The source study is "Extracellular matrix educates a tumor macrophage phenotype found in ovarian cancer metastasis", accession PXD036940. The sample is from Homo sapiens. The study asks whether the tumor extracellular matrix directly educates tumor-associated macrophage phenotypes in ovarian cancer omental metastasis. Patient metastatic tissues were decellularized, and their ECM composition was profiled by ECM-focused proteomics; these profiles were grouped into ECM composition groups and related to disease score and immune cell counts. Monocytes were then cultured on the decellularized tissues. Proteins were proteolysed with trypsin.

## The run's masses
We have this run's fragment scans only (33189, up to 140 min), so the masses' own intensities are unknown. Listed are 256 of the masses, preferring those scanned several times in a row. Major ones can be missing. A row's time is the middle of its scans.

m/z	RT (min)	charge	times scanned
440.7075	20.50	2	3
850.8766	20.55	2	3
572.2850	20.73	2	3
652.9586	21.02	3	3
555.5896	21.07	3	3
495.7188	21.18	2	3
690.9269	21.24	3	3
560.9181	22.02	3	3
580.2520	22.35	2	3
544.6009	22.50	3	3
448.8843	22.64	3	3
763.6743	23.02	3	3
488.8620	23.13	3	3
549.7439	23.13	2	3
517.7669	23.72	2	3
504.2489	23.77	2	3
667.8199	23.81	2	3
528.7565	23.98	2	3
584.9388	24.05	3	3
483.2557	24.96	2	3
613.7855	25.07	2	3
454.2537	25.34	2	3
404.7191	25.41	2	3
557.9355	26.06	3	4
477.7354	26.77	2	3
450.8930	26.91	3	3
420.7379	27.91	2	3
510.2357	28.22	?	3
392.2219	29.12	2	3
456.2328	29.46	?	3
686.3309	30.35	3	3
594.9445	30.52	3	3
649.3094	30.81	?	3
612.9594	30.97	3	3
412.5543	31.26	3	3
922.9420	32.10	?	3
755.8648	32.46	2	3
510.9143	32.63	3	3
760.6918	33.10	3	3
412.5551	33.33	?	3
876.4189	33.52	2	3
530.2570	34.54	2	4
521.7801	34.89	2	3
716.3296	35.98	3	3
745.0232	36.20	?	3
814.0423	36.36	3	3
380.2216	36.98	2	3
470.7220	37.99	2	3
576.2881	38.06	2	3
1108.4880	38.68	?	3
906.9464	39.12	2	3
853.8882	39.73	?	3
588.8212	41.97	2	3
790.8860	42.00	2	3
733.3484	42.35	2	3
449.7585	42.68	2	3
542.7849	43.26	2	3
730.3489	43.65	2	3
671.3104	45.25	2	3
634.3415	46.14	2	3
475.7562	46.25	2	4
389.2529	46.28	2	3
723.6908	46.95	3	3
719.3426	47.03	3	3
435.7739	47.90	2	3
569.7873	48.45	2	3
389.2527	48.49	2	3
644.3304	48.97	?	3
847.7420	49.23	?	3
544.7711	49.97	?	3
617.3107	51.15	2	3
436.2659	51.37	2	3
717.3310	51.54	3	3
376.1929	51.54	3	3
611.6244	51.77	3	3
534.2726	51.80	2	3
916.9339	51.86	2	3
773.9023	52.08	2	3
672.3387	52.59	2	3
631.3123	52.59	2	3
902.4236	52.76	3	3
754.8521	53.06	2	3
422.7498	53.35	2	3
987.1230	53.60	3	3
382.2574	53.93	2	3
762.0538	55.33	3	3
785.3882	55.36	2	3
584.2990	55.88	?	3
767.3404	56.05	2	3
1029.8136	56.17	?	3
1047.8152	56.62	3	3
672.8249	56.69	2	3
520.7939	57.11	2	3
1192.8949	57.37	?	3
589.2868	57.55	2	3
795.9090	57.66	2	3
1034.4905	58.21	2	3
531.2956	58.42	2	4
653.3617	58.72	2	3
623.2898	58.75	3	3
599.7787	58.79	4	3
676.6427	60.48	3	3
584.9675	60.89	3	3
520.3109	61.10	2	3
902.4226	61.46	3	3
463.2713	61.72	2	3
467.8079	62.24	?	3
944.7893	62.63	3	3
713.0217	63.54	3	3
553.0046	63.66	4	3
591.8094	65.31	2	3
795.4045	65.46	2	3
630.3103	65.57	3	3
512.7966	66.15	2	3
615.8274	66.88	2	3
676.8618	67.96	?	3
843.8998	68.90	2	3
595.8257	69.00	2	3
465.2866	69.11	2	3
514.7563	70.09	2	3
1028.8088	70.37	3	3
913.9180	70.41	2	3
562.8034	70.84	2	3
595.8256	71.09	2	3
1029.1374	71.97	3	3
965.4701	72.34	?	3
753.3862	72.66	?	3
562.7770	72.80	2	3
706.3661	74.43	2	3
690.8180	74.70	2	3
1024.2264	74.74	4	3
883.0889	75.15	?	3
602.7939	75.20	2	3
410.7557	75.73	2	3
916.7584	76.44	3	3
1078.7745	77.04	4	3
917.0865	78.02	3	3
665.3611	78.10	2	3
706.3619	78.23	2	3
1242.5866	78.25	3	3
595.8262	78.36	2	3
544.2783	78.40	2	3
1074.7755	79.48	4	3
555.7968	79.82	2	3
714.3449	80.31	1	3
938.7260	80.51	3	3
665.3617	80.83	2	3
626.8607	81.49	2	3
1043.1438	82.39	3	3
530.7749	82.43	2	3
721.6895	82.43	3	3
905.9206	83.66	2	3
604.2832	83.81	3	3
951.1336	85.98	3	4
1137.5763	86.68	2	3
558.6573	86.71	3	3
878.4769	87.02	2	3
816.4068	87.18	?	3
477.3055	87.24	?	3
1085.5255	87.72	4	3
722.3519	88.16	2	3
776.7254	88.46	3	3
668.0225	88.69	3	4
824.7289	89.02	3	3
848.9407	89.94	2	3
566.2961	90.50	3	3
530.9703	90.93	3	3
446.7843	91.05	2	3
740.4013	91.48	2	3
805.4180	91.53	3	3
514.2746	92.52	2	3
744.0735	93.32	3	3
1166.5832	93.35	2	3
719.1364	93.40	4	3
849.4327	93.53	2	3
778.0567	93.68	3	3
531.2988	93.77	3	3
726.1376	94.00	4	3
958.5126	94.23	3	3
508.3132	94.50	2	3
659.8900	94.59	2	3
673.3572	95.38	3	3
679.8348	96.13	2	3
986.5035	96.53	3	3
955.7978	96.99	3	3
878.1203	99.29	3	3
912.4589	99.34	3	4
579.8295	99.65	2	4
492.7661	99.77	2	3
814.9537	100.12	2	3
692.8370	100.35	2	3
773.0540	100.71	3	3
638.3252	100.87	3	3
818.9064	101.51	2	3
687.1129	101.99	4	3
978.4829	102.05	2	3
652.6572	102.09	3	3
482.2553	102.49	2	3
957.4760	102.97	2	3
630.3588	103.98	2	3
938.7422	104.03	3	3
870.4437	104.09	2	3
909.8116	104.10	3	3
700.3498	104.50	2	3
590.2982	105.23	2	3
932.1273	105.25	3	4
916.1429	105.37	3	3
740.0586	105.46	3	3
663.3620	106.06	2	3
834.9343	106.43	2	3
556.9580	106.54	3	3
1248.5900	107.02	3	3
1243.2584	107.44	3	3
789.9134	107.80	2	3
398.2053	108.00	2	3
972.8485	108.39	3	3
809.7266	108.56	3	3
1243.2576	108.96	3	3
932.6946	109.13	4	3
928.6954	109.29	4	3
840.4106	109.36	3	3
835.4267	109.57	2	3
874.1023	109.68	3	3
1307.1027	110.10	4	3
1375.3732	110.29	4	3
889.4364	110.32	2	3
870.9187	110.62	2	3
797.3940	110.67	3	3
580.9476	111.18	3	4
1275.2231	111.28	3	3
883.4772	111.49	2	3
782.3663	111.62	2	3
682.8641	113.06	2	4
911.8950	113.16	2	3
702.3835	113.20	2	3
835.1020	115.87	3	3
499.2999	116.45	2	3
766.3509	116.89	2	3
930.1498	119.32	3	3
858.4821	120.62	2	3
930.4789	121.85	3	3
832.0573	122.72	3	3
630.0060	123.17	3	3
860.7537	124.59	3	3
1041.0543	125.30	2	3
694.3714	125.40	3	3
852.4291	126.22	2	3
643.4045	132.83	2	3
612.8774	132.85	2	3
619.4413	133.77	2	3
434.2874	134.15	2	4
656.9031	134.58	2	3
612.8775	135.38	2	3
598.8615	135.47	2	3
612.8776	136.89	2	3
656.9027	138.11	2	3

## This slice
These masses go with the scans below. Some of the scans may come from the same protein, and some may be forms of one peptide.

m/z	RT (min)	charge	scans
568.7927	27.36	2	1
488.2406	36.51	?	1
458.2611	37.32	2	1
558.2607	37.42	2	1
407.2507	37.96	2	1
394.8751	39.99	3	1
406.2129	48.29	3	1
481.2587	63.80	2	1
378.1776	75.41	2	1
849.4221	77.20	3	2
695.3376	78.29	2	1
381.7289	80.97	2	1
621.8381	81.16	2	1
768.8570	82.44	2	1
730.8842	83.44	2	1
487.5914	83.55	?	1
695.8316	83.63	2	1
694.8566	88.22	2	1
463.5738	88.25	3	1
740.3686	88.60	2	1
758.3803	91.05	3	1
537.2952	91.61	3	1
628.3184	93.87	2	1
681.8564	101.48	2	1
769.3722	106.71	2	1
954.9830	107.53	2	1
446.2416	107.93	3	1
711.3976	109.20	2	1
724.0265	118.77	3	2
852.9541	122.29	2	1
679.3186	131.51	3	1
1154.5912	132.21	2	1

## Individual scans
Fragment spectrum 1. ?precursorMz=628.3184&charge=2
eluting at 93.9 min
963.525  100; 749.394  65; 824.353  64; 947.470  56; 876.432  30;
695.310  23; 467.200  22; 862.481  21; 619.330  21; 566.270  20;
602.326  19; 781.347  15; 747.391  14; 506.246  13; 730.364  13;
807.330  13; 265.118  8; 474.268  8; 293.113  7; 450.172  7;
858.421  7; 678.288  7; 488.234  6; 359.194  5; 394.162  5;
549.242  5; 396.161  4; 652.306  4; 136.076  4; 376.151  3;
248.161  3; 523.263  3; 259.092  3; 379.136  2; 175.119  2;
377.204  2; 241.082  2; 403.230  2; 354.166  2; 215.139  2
Possible sequences:
1. YETLFQALDR	99%
Source protein: Mitochondrial adenyl nucleotide antiporter SLC25A24 (SLC25A24, Q6NUK1)
Fragment matches:
mz,ion
136.076,imm. Y
175.119,y1
215.139,TL internal
265.118,a2
293.113,b2
376.151,b3-H2O
394.162,b3
403.230,y3
474.268,y4
602.326,y5
749.394,y6
862.481,y7
963.525,y8

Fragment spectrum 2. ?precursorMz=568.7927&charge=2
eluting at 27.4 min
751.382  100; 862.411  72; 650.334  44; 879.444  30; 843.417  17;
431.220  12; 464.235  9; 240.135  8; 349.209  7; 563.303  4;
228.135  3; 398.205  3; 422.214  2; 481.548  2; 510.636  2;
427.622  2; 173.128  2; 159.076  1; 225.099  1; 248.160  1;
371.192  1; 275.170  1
Possible sequences:
1. GTVQTSVDTTK	99%
Source protein: Perilipin-4 (PLIN4, Q96Q06)
Fragment matches:
mz,ion
159.076,b2
228.135,VQ internal
240.135,b3-H2O
248.160,y2
349.209,y3
431.220,y8-H2O++
464.235,y4
563.303,y5
650.334,y6
751.382,y7
862.411,y8-NH3
879.444,y8

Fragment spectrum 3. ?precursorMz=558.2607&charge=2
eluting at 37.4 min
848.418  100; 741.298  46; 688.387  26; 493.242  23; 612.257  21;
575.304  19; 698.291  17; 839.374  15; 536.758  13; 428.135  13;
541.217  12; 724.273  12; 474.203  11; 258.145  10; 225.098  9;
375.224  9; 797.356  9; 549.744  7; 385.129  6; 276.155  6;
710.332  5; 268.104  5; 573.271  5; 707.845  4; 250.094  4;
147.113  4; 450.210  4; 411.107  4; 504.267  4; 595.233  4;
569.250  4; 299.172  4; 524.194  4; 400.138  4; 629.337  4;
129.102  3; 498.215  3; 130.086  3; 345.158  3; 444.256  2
Possible sequences:
1. [Carbamyl]-SHC[Carbamidomethyl]IAEVEK	90%
Source protein: Albumin (ALB, P02769, Bos taurus), a common contaminant
Fragment matches:
mz,ion
129.102,y1-H2O
130.086,y1-NH3
147.113,y1
250.094,b2-H2O
258.145,y2-H2O
268.104,b2
276.155,y2
345.158,C[Carbamidomethyl]IA internal
375.224,y3
400.138,a3
428.135,b3
474.203,C[Carbamidomethyl]IAE internal
493.242,y8++
504.267,y4
541.217,b4
549.744,p-NH3++
575.304,y5
612.257,b5
688.387,y6
741.298,b6
848.418,y7

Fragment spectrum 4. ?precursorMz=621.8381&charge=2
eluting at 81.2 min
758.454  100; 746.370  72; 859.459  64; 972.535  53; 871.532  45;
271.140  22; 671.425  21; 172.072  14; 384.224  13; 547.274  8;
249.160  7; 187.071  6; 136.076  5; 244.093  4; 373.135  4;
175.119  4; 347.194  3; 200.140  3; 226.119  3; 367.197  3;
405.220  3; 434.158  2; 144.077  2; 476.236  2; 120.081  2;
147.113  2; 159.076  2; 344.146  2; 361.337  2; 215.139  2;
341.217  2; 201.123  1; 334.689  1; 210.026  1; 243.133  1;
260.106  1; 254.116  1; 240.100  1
Possible sequences:
1. [Carbamyl]-QVLLAQAEAEK	80%
Source protein: Flotillin-2 (FLOT2, Q14254), if the peptide is right
Fragment matches:
mz,ion
144.077,a1
147.113,y1
172.072,b1
254.116,b2-NH3
271.140,b2
347.194,y3
367.197,b3-NH3
384.224,b3
476.236,y4
547.274,y5
746.370,y7
859.459,y8
972.535,y9

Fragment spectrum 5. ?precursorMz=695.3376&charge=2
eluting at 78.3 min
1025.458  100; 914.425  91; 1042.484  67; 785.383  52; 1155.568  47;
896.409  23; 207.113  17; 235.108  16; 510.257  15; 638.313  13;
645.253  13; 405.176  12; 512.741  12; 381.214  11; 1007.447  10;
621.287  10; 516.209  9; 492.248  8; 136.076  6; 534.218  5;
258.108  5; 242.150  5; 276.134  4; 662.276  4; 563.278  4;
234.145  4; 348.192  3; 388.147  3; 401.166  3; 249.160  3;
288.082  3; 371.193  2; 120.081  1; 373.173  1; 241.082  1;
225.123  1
Possible sequences:
1. AYIQEFQEFSK	99%
Source protein: Olfactomedin-like protein 1 (OLFML1, Q6UWY5)
Fragment matches:
mz,ion
120.081,imm. F
136.076,imm. Y
207.113,a2
234.145,y2
235.108,b2
242.150,IQ internal
258.108,QE internal
276.134,FQ internal
348.192,b3
371.193,IQE internal
381.214,y3
405.176,QEF internal
492.248,y4-H2O
510.257,y4
512.741,y8-H2O++
534.218,EFQE internal
621.287,y5-NH3
638.313,y5
785.383,y6
896.409,y7-H2O
914.425,y7
1025.458,y8-NH3
1042.484,y8
1155.568,y9

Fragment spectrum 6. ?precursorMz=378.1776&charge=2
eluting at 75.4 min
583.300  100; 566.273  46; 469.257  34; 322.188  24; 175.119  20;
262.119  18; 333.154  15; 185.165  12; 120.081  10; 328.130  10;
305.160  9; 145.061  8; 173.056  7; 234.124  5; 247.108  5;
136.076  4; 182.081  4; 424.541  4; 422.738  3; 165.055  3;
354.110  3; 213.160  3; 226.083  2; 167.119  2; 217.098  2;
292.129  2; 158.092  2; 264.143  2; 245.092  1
Possible sequences: not identified

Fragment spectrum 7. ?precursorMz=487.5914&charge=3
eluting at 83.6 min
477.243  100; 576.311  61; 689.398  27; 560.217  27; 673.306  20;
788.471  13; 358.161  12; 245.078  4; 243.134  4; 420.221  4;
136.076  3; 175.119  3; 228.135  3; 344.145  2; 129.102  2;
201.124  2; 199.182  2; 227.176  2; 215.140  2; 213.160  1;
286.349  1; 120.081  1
Possible sequences:
1. SDIDEIVLVGGSTR	98%
Source protein: Endoplasmic reticulum chaperone BiP (HSPA5, P11021)
Fragment matches:
mz,ion
175.119,y1
213.160,IV internal
215.140,EI-CO internal
243.134,EI internal
245.078,DE internal
344.145,DID internal
358.161,IDE internal
420.221,y4
477.243,y5
560.217,b5
576.311,y6
673.306,b6
689.398,y7
788.471,y8

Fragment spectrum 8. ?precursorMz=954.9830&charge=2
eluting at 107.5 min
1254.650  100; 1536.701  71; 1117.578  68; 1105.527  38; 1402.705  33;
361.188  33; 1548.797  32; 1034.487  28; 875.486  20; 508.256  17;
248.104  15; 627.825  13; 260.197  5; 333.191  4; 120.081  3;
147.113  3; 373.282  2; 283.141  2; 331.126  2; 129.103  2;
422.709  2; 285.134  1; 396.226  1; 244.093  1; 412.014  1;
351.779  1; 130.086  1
Possible sequences:
1. [Carbamyl]-GFLFFHNQATSNEIIK	85%
Source protein: Olfactomedin-like protein 1 (OLFML1, Q6UWY5)
Fragment matches:
mz,ion
120.081,imm. F
129.103,y1-H2O
130.086,y1-NH3
147.113,y1
244.093,NE internal
248.104,b2
260.197,y2
285.134,FH internal
331.126,SNE internal
333.191,a3
361.188,b3
373.282,y3
508.256,b4
627.825,y11++
875.486,y8
1034.487,b8
1105.527,b9
1117.578,y10
1254.650,y11
1536.701,b13
1548.797,y13

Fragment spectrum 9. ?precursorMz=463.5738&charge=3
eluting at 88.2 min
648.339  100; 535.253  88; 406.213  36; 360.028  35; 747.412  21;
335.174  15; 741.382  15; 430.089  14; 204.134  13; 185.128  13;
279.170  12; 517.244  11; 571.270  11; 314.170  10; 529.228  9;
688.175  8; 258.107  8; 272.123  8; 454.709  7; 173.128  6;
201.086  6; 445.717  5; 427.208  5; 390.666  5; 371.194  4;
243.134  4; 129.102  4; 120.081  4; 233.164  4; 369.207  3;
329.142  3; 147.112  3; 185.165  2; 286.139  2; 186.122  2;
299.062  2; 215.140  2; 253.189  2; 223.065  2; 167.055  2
Possible sequences:
1. IGEAEAAVIEAMGK	98%
Source protein: Flotillin-2 (FLOT2, Q14254)
Fragment matches:
mz,ion
129.102,y1-H2O
147.112,y1
186.122,y2-H2O
201.086,EA internal
204.134,y2
215.140,IE-CO internal
243.134,IE internal
258.107,GEA internal
272.123,AEA internal
314.170,IEA internal
335.174,y3
371.194,b4
406.213,y4
517.244,y5-H2O
535.253,y5
571.270,b6
648.339,y6
741.382,b8
747.412,y7

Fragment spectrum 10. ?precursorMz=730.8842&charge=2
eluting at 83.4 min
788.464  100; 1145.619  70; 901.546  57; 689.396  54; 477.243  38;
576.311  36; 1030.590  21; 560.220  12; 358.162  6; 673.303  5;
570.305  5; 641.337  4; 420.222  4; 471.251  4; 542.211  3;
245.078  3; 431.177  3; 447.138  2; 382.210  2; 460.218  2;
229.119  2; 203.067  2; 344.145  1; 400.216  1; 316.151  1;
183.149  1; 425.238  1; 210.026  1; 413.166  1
The same neutral mass as scan 7, in a different charge state and at about the same time. Shared peaks include that scan's b5, b6, y4, y5, y6, y7 and y8.
Possible sequences:
1. SDIDEIVLVGGSTR	99%
Source protein: Endoplasmic reticulum chaperone BiP (HSPA5, P11021)
Fragment matches:
mz,ion
203.067,b2
229.119,DI internal
245.078,DE internal
316.151,b3
344.145,DID internal
358.162,IDE internal
413.166,b4-H2O
420.222,y4
431.177,b4
460.218,y5-NH3
477.243,y5
542.211,b5-H2O
560.220,b5
576.311,y6
673.303,b6
689.396,y7
788.464,y8
901.546,y9
1030.590,y10
1145.619,y11

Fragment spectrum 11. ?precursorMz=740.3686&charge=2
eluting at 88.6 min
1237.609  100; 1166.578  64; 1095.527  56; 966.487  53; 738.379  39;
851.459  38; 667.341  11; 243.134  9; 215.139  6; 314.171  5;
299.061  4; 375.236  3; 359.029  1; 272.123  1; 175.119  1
Possible sequences:
1. LEAAEDIAYQ[Deamidated]LSR	95%
Source protein: Prohibitin 1 (PHB1, P35232)
Fragment matches:
mz,ion
175.119,y1
215.139,a2
243.134,b2
272.123,EAA internal
314.171,b3
375.236,y3
667.341,y5
738.379,y6
851.459,y7
966.487,y8
1095.527,y9
1166.578,y10
1237.609,y11

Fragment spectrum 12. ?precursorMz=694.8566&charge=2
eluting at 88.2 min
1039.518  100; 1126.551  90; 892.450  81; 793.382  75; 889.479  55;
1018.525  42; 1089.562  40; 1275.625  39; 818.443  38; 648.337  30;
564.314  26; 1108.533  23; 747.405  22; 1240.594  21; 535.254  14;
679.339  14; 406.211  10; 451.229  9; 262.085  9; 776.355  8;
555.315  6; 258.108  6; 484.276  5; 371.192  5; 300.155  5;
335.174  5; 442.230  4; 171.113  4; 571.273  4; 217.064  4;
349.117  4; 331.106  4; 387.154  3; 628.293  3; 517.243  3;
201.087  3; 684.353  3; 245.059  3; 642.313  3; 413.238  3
The same neutral mass as scan 9, in a different charge state and at about the same time. Recurring here: scan 9's b4, b6, y3, y4, y5, y6 and y7.
Possible sequences:
1. IGEAEAAVIEAMGK	99%
Source protein: Flotillin-2 (FLOT2, Q14254)
Fragment matches:
mz,ion
171.113,b2
258.108,GEA internal
300.155,b3
335.174,y3
371.192,b4
406.211,y4
413.238,AVIE internal
517.243,y5-H2O
535.254,y5
571.273,b6
642.313,b7
648.337,y6
747.405,y7
818.443,y8
889.479,y9
1018.525,y10
1089.562,y11
1275.625,y13

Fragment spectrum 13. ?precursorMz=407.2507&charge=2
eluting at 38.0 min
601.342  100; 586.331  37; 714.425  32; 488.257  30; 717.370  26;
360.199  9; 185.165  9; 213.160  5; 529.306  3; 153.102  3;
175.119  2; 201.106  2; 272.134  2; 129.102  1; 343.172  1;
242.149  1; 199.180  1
Possible sequences:
1. VLLQANR	99%
Source protein: Annexin A5 (ANXA5, P08758)
Fragment matches:
mz,ion
175.119,y1
185.165,a2
213.160,b2
242.149,LQ internal
272.134,y2-NH3
343.172,y3-NH3
360.199,y3
488.257,y4
601.342,y5
714.425,y6

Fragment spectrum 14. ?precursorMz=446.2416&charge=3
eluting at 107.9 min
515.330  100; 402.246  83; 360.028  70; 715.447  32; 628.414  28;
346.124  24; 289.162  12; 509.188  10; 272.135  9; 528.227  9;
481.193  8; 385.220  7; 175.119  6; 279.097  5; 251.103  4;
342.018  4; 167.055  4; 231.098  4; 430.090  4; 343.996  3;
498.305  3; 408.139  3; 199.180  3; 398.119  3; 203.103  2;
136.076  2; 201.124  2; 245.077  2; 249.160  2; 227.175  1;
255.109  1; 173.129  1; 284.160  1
Possible sequences:
1. TEDYLSLILNR	99%
Source protein: Albumin (ALB, P02769, Bos taurus), a common contaminant
Fragment matches:
mz,ion
136.076,imm. Y
173.129,LS-CO internal
175.119,y1
199.180,LI-CO internal
201.124,LS internal
203.103,a2
227.175,LI internal
231.098,b2
245.077,ED internal
251.103,DY-CO internal
272.135,y2-NH3
279.097,DY internal
289.162,y2
346.124,b3
385.220,y3-NH3
402.246,y3
408.139,EDY internal
481.193,a4
498.305,y4-NH3
509.188,b4
515.330,y4
628.414,y5
715.447,y6

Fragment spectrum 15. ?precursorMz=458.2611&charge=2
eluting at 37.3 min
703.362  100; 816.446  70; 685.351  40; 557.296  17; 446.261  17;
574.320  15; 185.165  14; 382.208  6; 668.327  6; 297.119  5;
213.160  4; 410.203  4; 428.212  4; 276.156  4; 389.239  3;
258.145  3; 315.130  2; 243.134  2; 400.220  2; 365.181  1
Possible sequences:
1. VLEQGLEK	99%
Source protein: Olfactomedin-like protein 1 (OLFML1, Q6UWY5)
Fragment matches:
mz,ion
185.165,a2
213.160,b2
243.134,LE internal
258.145,y2-H2O
276.156,y2
297.119,EQG-H2O internal
315.130,EQG internal
389.239,y3
428.212,LEQG internal
446.261,y4
557.296,y5-NH3
574.320,y5
685.351,y6-H2O
703.362,y6
816.446,y7

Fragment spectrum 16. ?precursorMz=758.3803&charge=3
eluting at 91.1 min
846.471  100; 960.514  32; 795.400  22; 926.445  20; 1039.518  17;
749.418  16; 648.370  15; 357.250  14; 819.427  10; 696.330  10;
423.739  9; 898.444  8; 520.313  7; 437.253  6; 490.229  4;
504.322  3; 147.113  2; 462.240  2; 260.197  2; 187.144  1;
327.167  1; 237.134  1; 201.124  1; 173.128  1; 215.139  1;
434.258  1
Possible sequences:
1. DSSGVIHVMLNGSEPTGAYPIK with an M+1 precursor	95%
Source protein: ADP-ribosyl cyclase/cyclic ADP-ribose hydrolase 2 (BST1, Q10588)
Fragment matches:
mz,ion
147.113,y1
237.134,HV internal
260.197,y2
327.167,PTGA internal
357.250,y3
423.739,y8++
490.229,PTGAY internal
520.313,y4
648.370,y6
696.330,b7
749.418,y7
795.400,b8
846.471,y8
898.444,a9
926.445,b9
1039.518,b10

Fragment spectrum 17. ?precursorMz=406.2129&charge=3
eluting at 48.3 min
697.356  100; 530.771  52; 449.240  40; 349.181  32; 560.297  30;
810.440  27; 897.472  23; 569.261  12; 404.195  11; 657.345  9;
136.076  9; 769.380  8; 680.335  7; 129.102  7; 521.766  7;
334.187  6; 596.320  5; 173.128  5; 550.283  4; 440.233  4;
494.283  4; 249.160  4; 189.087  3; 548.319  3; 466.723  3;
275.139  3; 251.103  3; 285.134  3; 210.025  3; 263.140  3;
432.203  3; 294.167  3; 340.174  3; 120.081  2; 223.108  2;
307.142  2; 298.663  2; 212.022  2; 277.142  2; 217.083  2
Possible sequences:
1. [Carbamyl]-LYSIHRPC[Carbamidomethyl]K	90%
Source protein: Microfibrillar-associated protein 2 (MFAP2, P55001)
Fragment matches:
mz,ion
129.102,a1
136.076,imm. Y
223.108,YS-CO internal
251.103,YS internal
294.167,HR internal
307.142,y2
349.181,y5++
404.195,y3
440.233,y7-H2O++
449.240,y7++
494.283,SIHR internal
521.766,y8-H2O++
530.771,y8++
560.297,y4
680.335,y5-NH3
697.356,y5
810.440,y6
897.472,y7

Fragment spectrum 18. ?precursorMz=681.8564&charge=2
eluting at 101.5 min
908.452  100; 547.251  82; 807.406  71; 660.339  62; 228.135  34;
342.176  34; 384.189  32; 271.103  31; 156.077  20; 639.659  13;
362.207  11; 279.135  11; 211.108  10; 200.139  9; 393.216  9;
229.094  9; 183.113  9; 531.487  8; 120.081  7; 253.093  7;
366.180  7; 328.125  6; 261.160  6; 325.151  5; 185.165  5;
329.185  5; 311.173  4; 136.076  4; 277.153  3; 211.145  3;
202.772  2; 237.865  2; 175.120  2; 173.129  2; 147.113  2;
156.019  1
Possible sequences:
1. LNNLTFLYLDH	99%
Source protein: Mimecan (OGN, P20774)
Fragment matches:
mz,ion
120.081,imm. F
136.076,imm. Y
156.077,y1
200.139,a2
211.108,b2-NH3
228.135,b2
229.094,NN internal
253.093,y2-H2O
261.160,FL internal
271.103,y2
277.153,LY internal
311.173,NLT-H2O internal
325.151,b3-NH3
329.185,NLT internal
342.176,b3
362.207,LTF internal
366.180,y3-H2O
384.189,y3
547.251,y4
660.339,y5
807.406,y6
908.452,y7

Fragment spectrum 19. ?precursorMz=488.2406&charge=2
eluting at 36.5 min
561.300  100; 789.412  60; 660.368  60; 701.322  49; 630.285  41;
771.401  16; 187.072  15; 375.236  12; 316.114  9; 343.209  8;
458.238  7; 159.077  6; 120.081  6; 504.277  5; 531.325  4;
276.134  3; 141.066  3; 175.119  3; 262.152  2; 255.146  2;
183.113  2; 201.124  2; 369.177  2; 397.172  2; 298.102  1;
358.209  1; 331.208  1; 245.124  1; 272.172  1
Possible sequences:
1. GEEVGELSR	99%
Source protein: 2',3'-cyclic-nucleotide 3'-phosphodiesterase (CNP, P09543)
Fragment matches:
mz,ion
159.077,a2
175.119,y1
183.113,LS-H2O internal
187.072,b2
201.124,LS internal
245.124,y2-NH3
262.152,y2
298.102,b3-H2O
316.114,b3
358.209,y3-NH3
375.236,y3
397.172,b4-H2O
504.277,y4
561.300,y5
660.368,y6
771.401,y7-H2O
789.412,y7

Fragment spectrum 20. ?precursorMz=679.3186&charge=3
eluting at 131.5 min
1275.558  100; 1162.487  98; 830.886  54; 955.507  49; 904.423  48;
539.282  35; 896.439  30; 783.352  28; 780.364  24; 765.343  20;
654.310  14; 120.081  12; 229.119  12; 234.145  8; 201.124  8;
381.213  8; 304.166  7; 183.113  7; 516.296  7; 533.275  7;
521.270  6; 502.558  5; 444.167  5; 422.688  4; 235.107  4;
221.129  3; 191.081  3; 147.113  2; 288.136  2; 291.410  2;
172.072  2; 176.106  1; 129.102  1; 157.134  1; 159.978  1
Possible sequences:
1. LDFTGNLIEDIEDGTFSK and a sodium ion in place of a proton (+21.982 Da), position not fixed by the fragments	90%
Source protein: Mimecan (OGN, P20774)
Fragment matches:
mz,ion
120.081,imm. F
129.102,y1-H2O
147.113,y1
172.072,GN internal
201.124,a2
229.119,b2
234.145,y2
235.107,FS internal
381.213,y3
521.270,y5-H2O
539.282,y5
654.310,y6
765.343,y7-H2O
780.364,y14++
783.352,y7
830.886,y15++
896.439,y8
904.423,y16++
1162.487,y10

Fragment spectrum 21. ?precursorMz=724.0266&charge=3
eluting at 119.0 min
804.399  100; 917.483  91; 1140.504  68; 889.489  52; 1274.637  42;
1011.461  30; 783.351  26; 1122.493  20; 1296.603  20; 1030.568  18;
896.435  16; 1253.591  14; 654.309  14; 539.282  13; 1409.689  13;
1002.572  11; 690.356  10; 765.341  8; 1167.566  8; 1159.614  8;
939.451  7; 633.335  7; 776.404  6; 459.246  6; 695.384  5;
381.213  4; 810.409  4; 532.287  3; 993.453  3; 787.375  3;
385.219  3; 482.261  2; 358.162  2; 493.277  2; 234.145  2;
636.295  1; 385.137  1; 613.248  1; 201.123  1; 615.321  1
Relative to scan 20, this peptide measures about 134.12 Da heavier. Shared peaks include that scan's y2, y3, y5, y6, y7 and y8.
Possible sequences:
1. RLDFTGNLIEDIEDGTFSK	99%
Source protein: Mimecan (OGN, P20774)
Fragment matches:
mz,ion
234.145,y2
358.162,IED internal
381.213,y3
385.219,b3
459.246,b8++
482.261,y4
532.287,b4
539.282,y5
615.321,b5-H2O
633.335,b5
636.295,y6-H2O
654.309,y6
690.356,b6
765.341,y7-H2O
776.404,a7
783.351,y7
787.375,b7-NH3
804.399,b7
889.489,a8
896.435,y8
917.483,b8
993.453,y9-H2O
1002.572,a9
1011.461,y9
1030.568,b9
1122.493,y10-H2O
1140.504,y10
1159.614,b10
1253.591,y11
1274.637,b11

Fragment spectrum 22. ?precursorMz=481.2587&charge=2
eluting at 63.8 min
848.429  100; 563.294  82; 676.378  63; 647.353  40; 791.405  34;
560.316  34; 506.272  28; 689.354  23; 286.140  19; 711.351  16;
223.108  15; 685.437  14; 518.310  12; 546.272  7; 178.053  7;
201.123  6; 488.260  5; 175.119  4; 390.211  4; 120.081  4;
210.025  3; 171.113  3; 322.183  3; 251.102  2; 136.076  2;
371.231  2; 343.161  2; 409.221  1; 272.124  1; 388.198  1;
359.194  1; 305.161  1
Possible sequences:
1. LGDLGPSFR	99%
Source protein: Perilipin-4 (PLIN4, Q96Q06)
Fragment matches:
mz,ion
120.081,imm. F
171.113,b2
175.119,y1
286.140,b3
305.161,y2-NH3
343.161,GDLG internal
409.221,y3
488.260,y4-H2O
506.272,y4
546.272,y5-NH3
563.294,y5
676.378,y6
791.405,y7
848.429,y8

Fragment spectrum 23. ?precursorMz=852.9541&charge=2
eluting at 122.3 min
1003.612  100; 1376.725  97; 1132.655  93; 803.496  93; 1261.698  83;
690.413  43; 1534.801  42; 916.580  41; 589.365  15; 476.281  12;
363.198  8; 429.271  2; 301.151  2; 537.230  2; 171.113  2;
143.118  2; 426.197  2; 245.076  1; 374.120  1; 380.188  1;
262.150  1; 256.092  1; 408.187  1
Possible sequences:
1. GLGTDEESILTLLTSR	99%
Source protein: Annexin A5 (ANXA5, P08758)
Fragment matches:
mz,ion
143.118,a2
171.113,b2
245.076,DE internal
262.150,y2
363.198,y3
374.120,DEE internal
426.197,b5-H2O
429.271,TLLT internal
476.281,y4
589.365,y5
690.413,y6
803.496,y7
916.580,y8
1003.612,y9
1132.655,y10
1261.698,y11
1376.725,y12
1534.801,y14

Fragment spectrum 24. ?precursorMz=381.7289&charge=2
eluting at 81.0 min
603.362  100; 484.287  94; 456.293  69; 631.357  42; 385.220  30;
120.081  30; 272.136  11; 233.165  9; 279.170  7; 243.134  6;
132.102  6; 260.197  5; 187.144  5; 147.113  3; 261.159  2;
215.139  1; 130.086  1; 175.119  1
Possible sequences:
1. KAGQVFL	90%
Source protein: 2',3'-cyclic-nucleotide 3'-phosphodiesterase (CNP, P09543)
Fragment matches:
mz,ion
120.081,imm. F
132.102,y1
261.159,y2-H2O
279.170,y2
385.220,b4
456.293,a5
484.287,b5
603.362,a6
631.357,b6

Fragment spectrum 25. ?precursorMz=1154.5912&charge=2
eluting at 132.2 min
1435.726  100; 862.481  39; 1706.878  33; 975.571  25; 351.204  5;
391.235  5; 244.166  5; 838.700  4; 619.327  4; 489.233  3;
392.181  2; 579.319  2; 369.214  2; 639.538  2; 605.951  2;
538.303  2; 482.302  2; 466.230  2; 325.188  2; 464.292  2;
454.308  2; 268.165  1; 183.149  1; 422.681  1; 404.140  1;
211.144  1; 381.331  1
Possible sequences:
1. IYDPLGTISEEDLPNLFFPK	90%
Source protein: Olfactomedin-like protein 1 (OLFML1, Q6UWY5)
Fragment matches:
mz,ion
183.149,PL-CO internal
211.144,PL internal
244.166,y2
268.165,PLG internal
325.188,LPN internal
369.214,PLGT internal
391.235,y3
392.181,b3
489.233,b4
538.303,y4
619.327,PNLFF internal
862.481,y7
975.571,y8
1435.726,y12
1706.878,y15

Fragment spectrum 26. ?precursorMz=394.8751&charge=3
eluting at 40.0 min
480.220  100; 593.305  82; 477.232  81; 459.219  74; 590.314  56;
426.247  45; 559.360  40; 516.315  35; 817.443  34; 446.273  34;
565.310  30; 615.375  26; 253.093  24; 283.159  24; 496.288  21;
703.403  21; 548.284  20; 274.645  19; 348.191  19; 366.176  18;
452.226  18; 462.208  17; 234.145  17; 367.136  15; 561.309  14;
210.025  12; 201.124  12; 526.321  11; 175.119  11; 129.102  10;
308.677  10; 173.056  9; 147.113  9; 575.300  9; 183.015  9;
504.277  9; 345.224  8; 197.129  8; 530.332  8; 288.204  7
Possible sequences:
1. LDHNLLENSK	99%
Source protein: Lumican (LUM, P51884)
Fragment matches:
mz,ion
129.102,y1-H2O
147.113,y1
201.124,a2
234.145,y2
253.093,DH internal
348.191,y3
366.176,b3
367.136,DHN internal
452.226,a4
459.219,y4-H2O
462.208,b4-H2O
477.232,y4
480.220,b4
565.310,a5
575.300,b5-H2O
590.314,y5
593.305,b5
703.403,y6
817.443,y7

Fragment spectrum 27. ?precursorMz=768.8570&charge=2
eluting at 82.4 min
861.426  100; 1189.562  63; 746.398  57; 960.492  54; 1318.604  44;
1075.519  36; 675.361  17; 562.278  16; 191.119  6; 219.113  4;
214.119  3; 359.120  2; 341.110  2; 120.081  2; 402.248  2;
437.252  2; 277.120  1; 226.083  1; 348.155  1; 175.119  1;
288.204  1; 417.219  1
Possible sequences:
1. AFENDVDALC[Carbamidomethyl]NLR	99%
Source protein: Propionyl-CoA carboxylase beta chain, mitochondrial (PCCB, P05166)
Fragment matches:
mz,ion
120.081,imm. F
175.119,y1
191.119,a2
219.113,b2
277.120,FE internal
288.204,y2
341.110,END-H2O internal
348.155,b3
359.120,END internal
402.248,y3
562.278,y4
675.361,y5
746.398,y6
861.426,y7
960.492,y8
1075.519,y9
1189.562,y10
1318.604,y11

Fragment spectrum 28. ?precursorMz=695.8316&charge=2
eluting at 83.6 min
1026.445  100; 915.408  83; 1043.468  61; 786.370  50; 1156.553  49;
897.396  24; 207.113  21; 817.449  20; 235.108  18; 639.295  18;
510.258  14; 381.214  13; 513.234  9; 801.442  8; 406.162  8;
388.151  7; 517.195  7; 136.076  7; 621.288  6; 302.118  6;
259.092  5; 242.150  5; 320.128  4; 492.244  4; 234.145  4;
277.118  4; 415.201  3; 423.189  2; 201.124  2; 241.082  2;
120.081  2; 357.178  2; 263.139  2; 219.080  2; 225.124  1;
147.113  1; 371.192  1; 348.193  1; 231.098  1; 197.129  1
Relative to scan 5, the neutral mass is about 0.99 Da heavier. The peaks in common include scan 5's b2, b3, y2, y3 and y4. Shifted by that mass: scan 5's y5 to 639.295, y6 to 786.370, y7 to 915.408, y8 to 1043.468, y9 to 1156.553.
Possible sequences:
1. AYIQEFQ[Deamidated]EFSK	99%
Source protein: Olfactomedin-like protein 1 (OLFML1, Q6UWY5)
Fragment matches:
mz,ion
120.081,imm. F
136.076,imm. Y
147.113,y1
207.113,a2
231.098,Q[Deamidated]E-CO internal
234.145,y2
235.108,b2
241.082,Q[Deamidated]E-H2O internal
242.150,IQ internal
259.092,Q[Deamidated]E internal
277.118,EF internal
348.193,b3
371.192,IQE internal
381.214,y3
388.151,EFQ[Deamidated]-H2O internal
406.162,EFQ[Deamidated] internal
492.244,y4-H2O
510.258,y4
513.234,y8-H2O++
621.288,y5-H2O
639.295,y5
786.370,y6
897.396,y7-H2O
915.408,y7
1026.445,y8-NH3
1043.468,y8
1156.553,y9

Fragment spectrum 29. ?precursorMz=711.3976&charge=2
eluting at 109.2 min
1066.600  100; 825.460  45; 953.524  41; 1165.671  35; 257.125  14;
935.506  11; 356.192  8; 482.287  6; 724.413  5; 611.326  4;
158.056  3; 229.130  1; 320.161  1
Possible sequences:
1. [Carbamyl]-NVVLQTLEGHLR	85%
Source protein: Flotillin-2 (FLOT2, Q14254)
Fragment matches:
mz,ion
158.056,b1
229.130,a2
257.125,b2
356.192,b3
482.287,y4
611.326,y5
724.413,y6
825.460,y7
935.506,y8-H2O
953.524,y8
1066.600,y9
1165.671,y10

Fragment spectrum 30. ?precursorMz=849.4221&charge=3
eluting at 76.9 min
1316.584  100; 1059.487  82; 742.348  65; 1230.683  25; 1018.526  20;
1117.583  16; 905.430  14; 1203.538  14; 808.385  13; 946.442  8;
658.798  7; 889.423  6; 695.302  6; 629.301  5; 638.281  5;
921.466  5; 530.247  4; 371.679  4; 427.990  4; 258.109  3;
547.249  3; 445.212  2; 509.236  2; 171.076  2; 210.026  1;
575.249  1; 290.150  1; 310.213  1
Possible sequences:
1. IVPLP[Oxidation]GPP[Oxidation]GAEGLP[Oxidation]GSP[Oxidation]GFP[Oxidation]GPQGDR	35%
Source protein: Collagen alpha-1(IV) chain (COL4A1, P02462), if the peptide is right
Fragment matches:
mz,ion
171.076,P[Oxidation]G internal
258.109,GAE internal
290.150,y2
310.213,b3
371.679,y7++
445.212,y8++
509.236,P[Oxidation]GPP[Oxidation]GA internal
530.247,y10++
575.249,P[Oxidation]GSP[Oxidation]GF internal
629.301,y6
658.798,y13++
742.348,y7
889.423,y8
946.442,y9
1059.487,y10
1117.583,b12
1203.538,y12
1230.683,b13
1316.584,y13

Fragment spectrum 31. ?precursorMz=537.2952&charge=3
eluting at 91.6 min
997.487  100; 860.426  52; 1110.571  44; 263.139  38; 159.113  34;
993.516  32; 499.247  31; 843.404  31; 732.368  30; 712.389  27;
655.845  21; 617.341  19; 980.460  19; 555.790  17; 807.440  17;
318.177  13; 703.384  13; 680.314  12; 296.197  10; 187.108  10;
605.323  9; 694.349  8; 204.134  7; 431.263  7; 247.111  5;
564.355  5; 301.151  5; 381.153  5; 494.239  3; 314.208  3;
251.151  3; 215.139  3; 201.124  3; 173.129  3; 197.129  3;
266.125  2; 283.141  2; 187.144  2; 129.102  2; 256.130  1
Possible sequences:
1. SVLTVLHQDWLNGK	99%
Source protein: Immunoglobulin gamma-1 heavy chain (P0DOX5) (or a close relative)
Fragment matches:
mz,ion
129.102,y1-H2O
159.113,a2
173.129,TV-CO internal
187.108,b2
187.144,LT-CO internal
197.129,LT-H2O internal
201.124,TV internal
204.134,y2
215.139,LT internal
251.151,LH internal
266.125,HQ internal
296.197,VLT-H2O internal
301.151,y3-NH3
314.208,VLT internal
318.177,y3
381.153,HQD internal
431.263,y4
494.239,LHQD internal
499.247,y8++
555.790,y9++
605.323,y10++
617.341,y5
655.845,y11++
703.384,y12-H2O++
712.389,y12++
732.368,y6
843.404,y7-NH3
860.426,y7
980.460,y8-NH3
997.487,y8
1110.571,y9

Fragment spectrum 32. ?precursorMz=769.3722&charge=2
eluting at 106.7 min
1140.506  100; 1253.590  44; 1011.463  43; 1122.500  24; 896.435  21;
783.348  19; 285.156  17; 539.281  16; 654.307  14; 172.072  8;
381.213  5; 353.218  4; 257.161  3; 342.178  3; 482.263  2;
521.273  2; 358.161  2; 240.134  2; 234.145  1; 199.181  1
Against scan 21, the neutral mass is about 632.33 Da lighter. The peaks in common include that scan's y4, y5, y6, y7, y8, y9, y10 and y11. Shifted by that mass: that scan's b7 to 172.072 (b2 here), b8 to 285.156 (b3 here).
Possible sequences:
1. GNLIEDIEDGTFSK	99%
Source protein: Mimecan (OGN, P20774)
Fragment matches:
mz,ion
172.072,b2
234.145,y2
257.161,a3
285.156,b3
358.161,IED internal
381.213,y3
482.263,y4
521.273,y5-H2O
539.281,y5
654.307,y6
783.348,y7
896.435,y8
1011.463,y9
1122.500,y10-H2O
1140.506,y10
1253.590,y11

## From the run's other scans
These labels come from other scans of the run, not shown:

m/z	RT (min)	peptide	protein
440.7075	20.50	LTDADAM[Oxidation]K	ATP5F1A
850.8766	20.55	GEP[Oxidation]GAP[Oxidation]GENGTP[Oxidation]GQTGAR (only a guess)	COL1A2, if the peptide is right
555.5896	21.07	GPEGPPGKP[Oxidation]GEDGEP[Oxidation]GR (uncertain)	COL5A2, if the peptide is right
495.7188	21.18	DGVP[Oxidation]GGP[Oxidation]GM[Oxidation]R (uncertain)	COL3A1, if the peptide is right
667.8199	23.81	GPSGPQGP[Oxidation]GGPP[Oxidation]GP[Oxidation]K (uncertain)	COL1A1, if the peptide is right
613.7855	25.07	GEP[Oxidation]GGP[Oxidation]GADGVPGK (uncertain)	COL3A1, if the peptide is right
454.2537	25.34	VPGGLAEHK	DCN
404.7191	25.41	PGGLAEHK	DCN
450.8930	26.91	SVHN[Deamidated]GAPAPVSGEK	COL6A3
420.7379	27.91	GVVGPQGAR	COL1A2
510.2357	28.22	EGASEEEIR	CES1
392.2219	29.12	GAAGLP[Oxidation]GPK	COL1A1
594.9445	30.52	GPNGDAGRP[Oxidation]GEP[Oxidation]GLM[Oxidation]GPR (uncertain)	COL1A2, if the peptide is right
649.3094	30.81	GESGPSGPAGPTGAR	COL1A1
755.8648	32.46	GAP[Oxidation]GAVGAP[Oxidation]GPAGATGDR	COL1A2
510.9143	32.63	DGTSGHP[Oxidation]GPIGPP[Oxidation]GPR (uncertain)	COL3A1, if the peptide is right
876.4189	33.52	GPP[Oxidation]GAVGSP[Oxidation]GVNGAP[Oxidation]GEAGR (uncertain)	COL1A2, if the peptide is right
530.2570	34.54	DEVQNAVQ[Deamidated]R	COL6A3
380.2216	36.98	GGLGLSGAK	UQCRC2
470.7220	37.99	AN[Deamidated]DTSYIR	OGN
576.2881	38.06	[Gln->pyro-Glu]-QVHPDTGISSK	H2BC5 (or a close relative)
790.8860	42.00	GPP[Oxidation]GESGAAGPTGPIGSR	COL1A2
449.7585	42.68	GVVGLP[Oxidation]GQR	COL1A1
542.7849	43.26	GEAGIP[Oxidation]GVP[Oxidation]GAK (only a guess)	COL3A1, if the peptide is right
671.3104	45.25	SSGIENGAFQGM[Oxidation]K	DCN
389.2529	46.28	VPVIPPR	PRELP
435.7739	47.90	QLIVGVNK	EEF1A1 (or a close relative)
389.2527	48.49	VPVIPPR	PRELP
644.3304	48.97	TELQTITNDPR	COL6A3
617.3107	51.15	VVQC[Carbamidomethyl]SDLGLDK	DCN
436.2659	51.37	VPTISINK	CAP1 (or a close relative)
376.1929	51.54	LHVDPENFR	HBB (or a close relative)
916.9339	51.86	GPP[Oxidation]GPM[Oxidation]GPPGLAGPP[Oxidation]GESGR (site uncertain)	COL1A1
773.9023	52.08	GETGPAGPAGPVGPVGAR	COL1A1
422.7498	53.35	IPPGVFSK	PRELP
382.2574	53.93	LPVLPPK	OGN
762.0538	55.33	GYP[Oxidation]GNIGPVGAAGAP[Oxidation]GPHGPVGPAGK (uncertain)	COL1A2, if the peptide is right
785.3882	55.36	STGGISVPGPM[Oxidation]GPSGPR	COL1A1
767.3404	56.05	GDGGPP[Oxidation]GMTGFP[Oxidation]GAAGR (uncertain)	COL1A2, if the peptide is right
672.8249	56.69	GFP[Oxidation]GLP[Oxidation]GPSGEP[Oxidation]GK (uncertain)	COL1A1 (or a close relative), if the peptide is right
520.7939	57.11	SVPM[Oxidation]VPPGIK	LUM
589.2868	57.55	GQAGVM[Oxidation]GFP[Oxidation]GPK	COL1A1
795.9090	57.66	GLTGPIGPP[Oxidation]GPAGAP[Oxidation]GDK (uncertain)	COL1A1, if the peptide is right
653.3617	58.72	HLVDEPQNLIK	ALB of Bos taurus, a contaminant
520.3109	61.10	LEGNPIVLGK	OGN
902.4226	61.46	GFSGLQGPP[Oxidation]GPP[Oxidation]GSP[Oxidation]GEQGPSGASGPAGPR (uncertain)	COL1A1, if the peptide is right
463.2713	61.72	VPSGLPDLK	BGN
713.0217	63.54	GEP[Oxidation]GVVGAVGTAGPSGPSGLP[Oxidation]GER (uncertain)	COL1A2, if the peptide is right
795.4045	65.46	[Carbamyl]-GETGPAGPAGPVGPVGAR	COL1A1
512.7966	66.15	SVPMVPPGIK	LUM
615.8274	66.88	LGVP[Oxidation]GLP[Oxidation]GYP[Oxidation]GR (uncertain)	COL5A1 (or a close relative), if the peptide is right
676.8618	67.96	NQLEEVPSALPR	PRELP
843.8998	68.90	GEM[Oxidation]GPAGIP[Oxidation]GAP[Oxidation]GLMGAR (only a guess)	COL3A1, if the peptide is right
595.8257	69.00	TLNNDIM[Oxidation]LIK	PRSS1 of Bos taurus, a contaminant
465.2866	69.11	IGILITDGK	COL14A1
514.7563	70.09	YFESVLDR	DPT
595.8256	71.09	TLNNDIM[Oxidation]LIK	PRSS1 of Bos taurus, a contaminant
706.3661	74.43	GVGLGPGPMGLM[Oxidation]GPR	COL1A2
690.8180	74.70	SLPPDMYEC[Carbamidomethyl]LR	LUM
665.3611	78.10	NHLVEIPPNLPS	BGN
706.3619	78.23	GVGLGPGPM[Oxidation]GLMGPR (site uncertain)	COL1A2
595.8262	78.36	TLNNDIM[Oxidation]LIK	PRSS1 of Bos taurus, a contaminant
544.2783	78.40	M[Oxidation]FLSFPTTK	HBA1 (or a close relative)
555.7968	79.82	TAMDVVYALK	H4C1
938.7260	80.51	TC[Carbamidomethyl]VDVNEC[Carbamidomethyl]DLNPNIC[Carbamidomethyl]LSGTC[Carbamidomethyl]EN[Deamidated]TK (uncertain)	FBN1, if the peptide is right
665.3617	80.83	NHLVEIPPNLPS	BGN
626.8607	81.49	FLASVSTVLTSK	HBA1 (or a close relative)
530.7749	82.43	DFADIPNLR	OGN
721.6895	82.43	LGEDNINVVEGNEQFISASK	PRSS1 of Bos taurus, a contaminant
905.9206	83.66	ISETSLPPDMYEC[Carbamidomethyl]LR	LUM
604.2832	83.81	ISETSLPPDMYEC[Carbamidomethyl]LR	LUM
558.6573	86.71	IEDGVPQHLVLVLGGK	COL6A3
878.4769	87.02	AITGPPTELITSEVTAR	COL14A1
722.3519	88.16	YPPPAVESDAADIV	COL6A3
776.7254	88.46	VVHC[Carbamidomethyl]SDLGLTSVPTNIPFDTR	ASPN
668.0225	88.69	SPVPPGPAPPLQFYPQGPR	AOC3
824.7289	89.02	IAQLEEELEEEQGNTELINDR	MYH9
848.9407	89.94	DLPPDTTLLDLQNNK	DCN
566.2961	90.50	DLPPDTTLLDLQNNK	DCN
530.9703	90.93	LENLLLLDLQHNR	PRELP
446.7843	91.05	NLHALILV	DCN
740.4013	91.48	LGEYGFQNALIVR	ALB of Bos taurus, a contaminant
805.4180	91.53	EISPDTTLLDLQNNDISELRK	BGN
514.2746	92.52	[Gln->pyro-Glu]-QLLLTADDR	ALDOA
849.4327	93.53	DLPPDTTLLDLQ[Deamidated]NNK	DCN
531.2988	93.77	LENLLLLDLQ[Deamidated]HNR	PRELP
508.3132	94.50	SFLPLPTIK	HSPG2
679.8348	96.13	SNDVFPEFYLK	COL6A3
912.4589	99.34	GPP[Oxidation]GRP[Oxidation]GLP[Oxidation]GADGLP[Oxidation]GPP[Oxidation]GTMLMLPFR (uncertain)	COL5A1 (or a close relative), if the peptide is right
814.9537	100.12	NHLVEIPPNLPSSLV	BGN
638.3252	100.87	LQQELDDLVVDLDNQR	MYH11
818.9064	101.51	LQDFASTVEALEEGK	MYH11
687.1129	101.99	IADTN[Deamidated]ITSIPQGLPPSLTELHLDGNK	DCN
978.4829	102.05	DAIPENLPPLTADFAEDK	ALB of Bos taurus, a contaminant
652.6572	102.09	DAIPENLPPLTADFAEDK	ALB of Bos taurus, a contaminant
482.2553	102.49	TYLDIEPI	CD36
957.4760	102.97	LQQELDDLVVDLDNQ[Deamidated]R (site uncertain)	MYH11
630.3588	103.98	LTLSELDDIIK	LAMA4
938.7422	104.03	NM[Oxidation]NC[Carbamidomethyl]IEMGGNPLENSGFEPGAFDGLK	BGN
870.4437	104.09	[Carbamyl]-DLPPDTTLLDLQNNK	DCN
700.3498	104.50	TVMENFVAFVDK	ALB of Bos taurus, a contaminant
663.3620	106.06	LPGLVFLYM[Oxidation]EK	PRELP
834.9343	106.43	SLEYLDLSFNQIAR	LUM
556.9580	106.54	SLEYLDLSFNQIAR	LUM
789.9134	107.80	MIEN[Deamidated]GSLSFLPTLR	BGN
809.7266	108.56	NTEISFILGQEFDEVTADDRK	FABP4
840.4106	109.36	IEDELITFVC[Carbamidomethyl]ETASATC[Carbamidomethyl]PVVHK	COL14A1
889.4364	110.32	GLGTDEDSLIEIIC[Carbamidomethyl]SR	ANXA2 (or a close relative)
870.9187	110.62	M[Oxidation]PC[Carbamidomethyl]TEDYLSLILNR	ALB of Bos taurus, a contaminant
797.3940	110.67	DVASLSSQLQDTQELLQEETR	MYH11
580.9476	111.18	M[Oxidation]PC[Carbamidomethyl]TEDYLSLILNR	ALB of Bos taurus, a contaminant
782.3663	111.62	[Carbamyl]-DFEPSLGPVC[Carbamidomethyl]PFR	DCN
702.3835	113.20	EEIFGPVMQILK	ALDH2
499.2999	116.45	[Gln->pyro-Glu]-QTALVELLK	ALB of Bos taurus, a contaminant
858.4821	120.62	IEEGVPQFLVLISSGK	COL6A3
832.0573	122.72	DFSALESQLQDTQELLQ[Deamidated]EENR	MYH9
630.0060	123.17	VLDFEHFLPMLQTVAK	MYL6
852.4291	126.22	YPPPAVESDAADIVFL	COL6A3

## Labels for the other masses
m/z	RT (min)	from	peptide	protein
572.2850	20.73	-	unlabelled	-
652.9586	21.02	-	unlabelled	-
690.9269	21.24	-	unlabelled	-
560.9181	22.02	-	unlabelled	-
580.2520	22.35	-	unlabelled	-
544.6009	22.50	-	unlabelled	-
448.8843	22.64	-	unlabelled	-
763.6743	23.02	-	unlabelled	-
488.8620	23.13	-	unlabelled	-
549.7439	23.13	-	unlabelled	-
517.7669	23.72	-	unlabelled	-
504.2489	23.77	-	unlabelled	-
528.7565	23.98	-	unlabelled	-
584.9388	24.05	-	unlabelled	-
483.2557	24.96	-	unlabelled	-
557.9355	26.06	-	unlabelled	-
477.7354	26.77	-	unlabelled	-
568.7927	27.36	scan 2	GTVQTSVDTTK	PLIN4
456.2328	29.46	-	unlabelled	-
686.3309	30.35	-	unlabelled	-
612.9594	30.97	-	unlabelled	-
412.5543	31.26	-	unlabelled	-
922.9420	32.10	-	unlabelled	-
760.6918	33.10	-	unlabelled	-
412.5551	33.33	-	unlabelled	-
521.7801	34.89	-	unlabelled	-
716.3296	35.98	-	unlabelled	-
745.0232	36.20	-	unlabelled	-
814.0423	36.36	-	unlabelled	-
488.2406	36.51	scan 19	GEEVGELSR	CNP
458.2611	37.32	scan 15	VLEQGLEK	OLFML1
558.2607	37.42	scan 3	[Carbamyl]-SHC[Carbamidomethyl]IAEVEK	ALB of Bos taurus, a contaminant
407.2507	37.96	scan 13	VLLQANR	ANXA5
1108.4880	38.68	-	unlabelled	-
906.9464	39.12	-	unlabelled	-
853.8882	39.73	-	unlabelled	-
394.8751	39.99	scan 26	LDHNLLENSK	LUM
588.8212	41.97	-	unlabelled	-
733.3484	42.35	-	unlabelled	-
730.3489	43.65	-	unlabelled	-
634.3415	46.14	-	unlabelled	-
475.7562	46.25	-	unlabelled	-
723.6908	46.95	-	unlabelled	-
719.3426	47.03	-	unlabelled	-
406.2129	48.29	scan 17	[Carbamyl]-LYSIHRPC[Carbamidomethyl]K	MFAP2
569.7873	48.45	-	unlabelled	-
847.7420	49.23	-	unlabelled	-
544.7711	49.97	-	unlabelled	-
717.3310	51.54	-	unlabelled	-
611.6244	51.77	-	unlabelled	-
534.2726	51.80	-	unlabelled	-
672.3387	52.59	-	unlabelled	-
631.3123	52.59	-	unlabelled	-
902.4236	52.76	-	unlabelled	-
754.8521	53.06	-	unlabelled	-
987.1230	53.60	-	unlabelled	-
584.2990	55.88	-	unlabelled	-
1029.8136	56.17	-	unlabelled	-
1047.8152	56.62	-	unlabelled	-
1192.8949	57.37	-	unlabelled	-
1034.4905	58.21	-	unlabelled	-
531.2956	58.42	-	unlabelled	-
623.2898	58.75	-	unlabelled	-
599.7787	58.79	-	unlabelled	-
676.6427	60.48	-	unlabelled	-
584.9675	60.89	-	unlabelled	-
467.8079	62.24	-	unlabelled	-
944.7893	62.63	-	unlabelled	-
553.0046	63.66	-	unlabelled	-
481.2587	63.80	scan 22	LGDLGPSFR	PLIN4
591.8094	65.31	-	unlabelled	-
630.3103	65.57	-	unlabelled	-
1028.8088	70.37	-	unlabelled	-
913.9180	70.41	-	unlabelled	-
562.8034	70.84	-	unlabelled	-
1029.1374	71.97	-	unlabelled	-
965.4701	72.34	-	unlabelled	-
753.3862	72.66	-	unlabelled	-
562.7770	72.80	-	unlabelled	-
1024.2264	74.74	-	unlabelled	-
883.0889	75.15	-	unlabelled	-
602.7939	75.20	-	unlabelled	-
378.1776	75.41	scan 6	unlabelled	-
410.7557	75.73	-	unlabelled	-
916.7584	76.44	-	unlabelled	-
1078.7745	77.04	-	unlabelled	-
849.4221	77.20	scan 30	IVPLP[Oxidation]GPP[Oxidation]GAEGLP[Oxidation]GSP[Oxidation]GFP[Oxidation]GPQGDR (only a guess)	COL4A1, if the peptide is right
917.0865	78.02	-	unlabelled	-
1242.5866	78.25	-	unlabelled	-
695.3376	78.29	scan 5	AYIQEFQEFSK	OLFML1
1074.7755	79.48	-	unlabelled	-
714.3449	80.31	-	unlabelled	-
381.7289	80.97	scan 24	KAGQVFL	CNP
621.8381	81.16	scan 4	[Carbamyl]-QVLLAQAEAEK (uncertain)	FLOT2, if the peptide is right
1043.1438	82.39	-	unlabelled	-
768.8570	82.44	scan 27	AFENDVDALC[Carbamidomethyl]NLR	PCCB
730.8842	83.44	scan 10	SDIDEIVLVGGSTR	HSPA5
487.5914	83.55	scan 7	SDIDEIVLVGGSTR	HSPA5
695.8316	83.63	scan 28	AYIQEFQ[Deamidated]EFSK	OLFML1
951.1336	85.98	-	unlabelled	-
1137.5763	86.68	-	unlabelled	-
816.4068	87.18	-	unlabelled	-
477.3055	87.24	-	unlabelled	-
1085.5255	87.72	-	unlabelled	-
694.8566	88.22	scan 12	IGEAEAAVIEAMGK	FLOT2
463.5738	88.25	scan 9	IGEAEAAVIEAMGK	FLOT2
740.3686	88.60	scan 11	LEAAEDIAYQ[Deamidated]LSR	PHB1
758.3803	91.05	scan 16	DSSGVIHVMLNGSEPTGAYPIK with an M+1 precursor	BST1
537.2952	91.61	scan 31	SVLTVLHQDWLNGK	Immunoglobulin gamma-1 heavy chain (P0DOX5) (or a close relative)
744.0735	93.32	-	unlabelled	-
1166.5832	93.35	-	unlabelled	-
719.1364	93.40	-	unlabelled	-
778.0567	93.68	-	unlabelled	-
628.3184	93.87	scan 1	YETLFQALDR	SLC25A24
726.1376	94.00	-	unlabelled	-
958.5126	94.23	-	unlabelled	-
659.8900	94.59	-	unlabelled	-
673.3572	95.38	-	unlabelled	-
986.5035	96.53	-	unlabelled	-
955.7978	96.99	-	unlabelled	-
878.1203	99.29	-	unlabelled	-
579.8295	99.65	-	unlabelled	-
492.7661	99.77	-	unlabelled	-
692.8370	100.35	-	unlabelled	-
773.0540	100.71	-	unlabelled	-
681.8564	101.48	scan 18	LNNLTFLYLDH	OGN
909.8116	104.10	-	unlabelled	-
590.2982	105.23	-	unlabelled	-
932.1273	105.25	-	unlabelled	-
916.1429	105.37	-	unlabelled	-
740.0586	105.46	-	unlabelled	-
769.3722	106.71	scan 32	GNLIEDIEDGTFSK	OGN
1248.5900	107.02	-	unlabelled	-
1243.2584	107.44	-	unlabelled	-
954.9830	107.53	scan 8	[Carbamyl]-GFLFFHNQATSNEIIK	OLFML1
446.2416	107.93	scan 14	TEDYLSLILNR	ALB of Bos taurus, a contaminant
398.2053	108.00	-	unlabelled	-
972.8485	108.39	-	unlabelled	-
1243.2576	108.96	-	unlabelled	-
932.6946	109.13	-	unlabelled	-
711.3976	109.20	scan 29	[Carbamyl]-NVVLQTLEGHLR	FLOT2
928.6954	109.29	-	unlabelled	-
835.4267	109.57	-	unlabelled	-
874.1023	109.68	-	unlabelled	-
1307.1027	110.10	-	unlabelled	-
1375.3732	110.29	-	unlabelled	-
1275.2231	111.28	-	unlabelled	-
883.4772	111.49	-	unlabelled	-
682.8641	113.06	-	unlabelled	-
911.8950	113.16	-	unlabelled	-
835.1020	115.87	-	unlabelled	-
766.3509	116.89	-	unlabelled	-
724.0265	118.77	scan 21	RLDFTGNLIEDIEDGTFSK	OGN
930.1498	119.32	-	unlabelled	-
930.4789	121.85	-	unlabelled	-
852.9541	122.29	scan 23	GLGTDEESILTLLTSR	ANXA5
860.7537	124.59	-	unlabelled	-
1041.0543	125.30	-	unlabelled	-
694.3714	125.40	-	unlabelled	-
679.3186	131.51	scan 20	LDFTGNLIEDIEDGTFSK with a sodium ion in place of a proton (+21.982 Da); the site is not settled	OGN
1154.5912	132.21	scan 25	IYDPLGTISEEDLPNLFFPK	OLFML1
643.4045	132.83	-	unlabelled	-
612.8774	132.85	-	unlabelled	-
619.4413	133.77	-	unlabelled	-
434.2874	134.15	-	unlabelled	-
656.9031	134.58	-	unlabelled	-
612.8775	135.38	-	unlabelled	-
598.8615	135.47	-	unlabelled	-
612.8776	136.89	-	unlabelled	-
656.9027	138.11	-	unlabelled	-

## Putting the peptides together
- Scans 2 and 22: 2 peptides of Perilipin-4 (PLIN4, Q96Q06). These scans cover residues 713-723 and 1195-1203 of its 1371 residues.
- Scans 3 and 14: 2 peptides of Albumin (ALB, P02769, Bos taurus), a common contaminant. These scans cover residues 310-318 and 472-482 of its 607 residues.
- Scans 5, 8, 15, 25 and 28: 4 peptides of Olfactomedin-like protein 1 (OLFML1, Q6UWY5). These scans cover residues 41-48, 55-65, 223-238 and 344-363 of its 402 residues.
- Scans 9, 12 and 29: 2 peptides of Flotillin-2 (FLOT2, Q14254). These scans cover residues 101-112 and 322-335 of its 428 residues. Scan 4 may belong here too.
- Scans 13 and 23: 2 peptides of Annexin A5 (ANXA5, P08758). These scans cover residues 30-45 and 155-161 of its 320 residues.
- Scans 18, 20, 21 and 32: 4 peptides of Mimecan (OGN, P20774). These scans cover residues 147-165 and 212-222 of its 298 residues.
- Scans 19 and 24: 2 peptides of 2',3'-cyclic-nucleotide 3'-phosphodiesterase (CNP, P09543). These scans cover residues 204-210 and 361-369 of its 421 residues.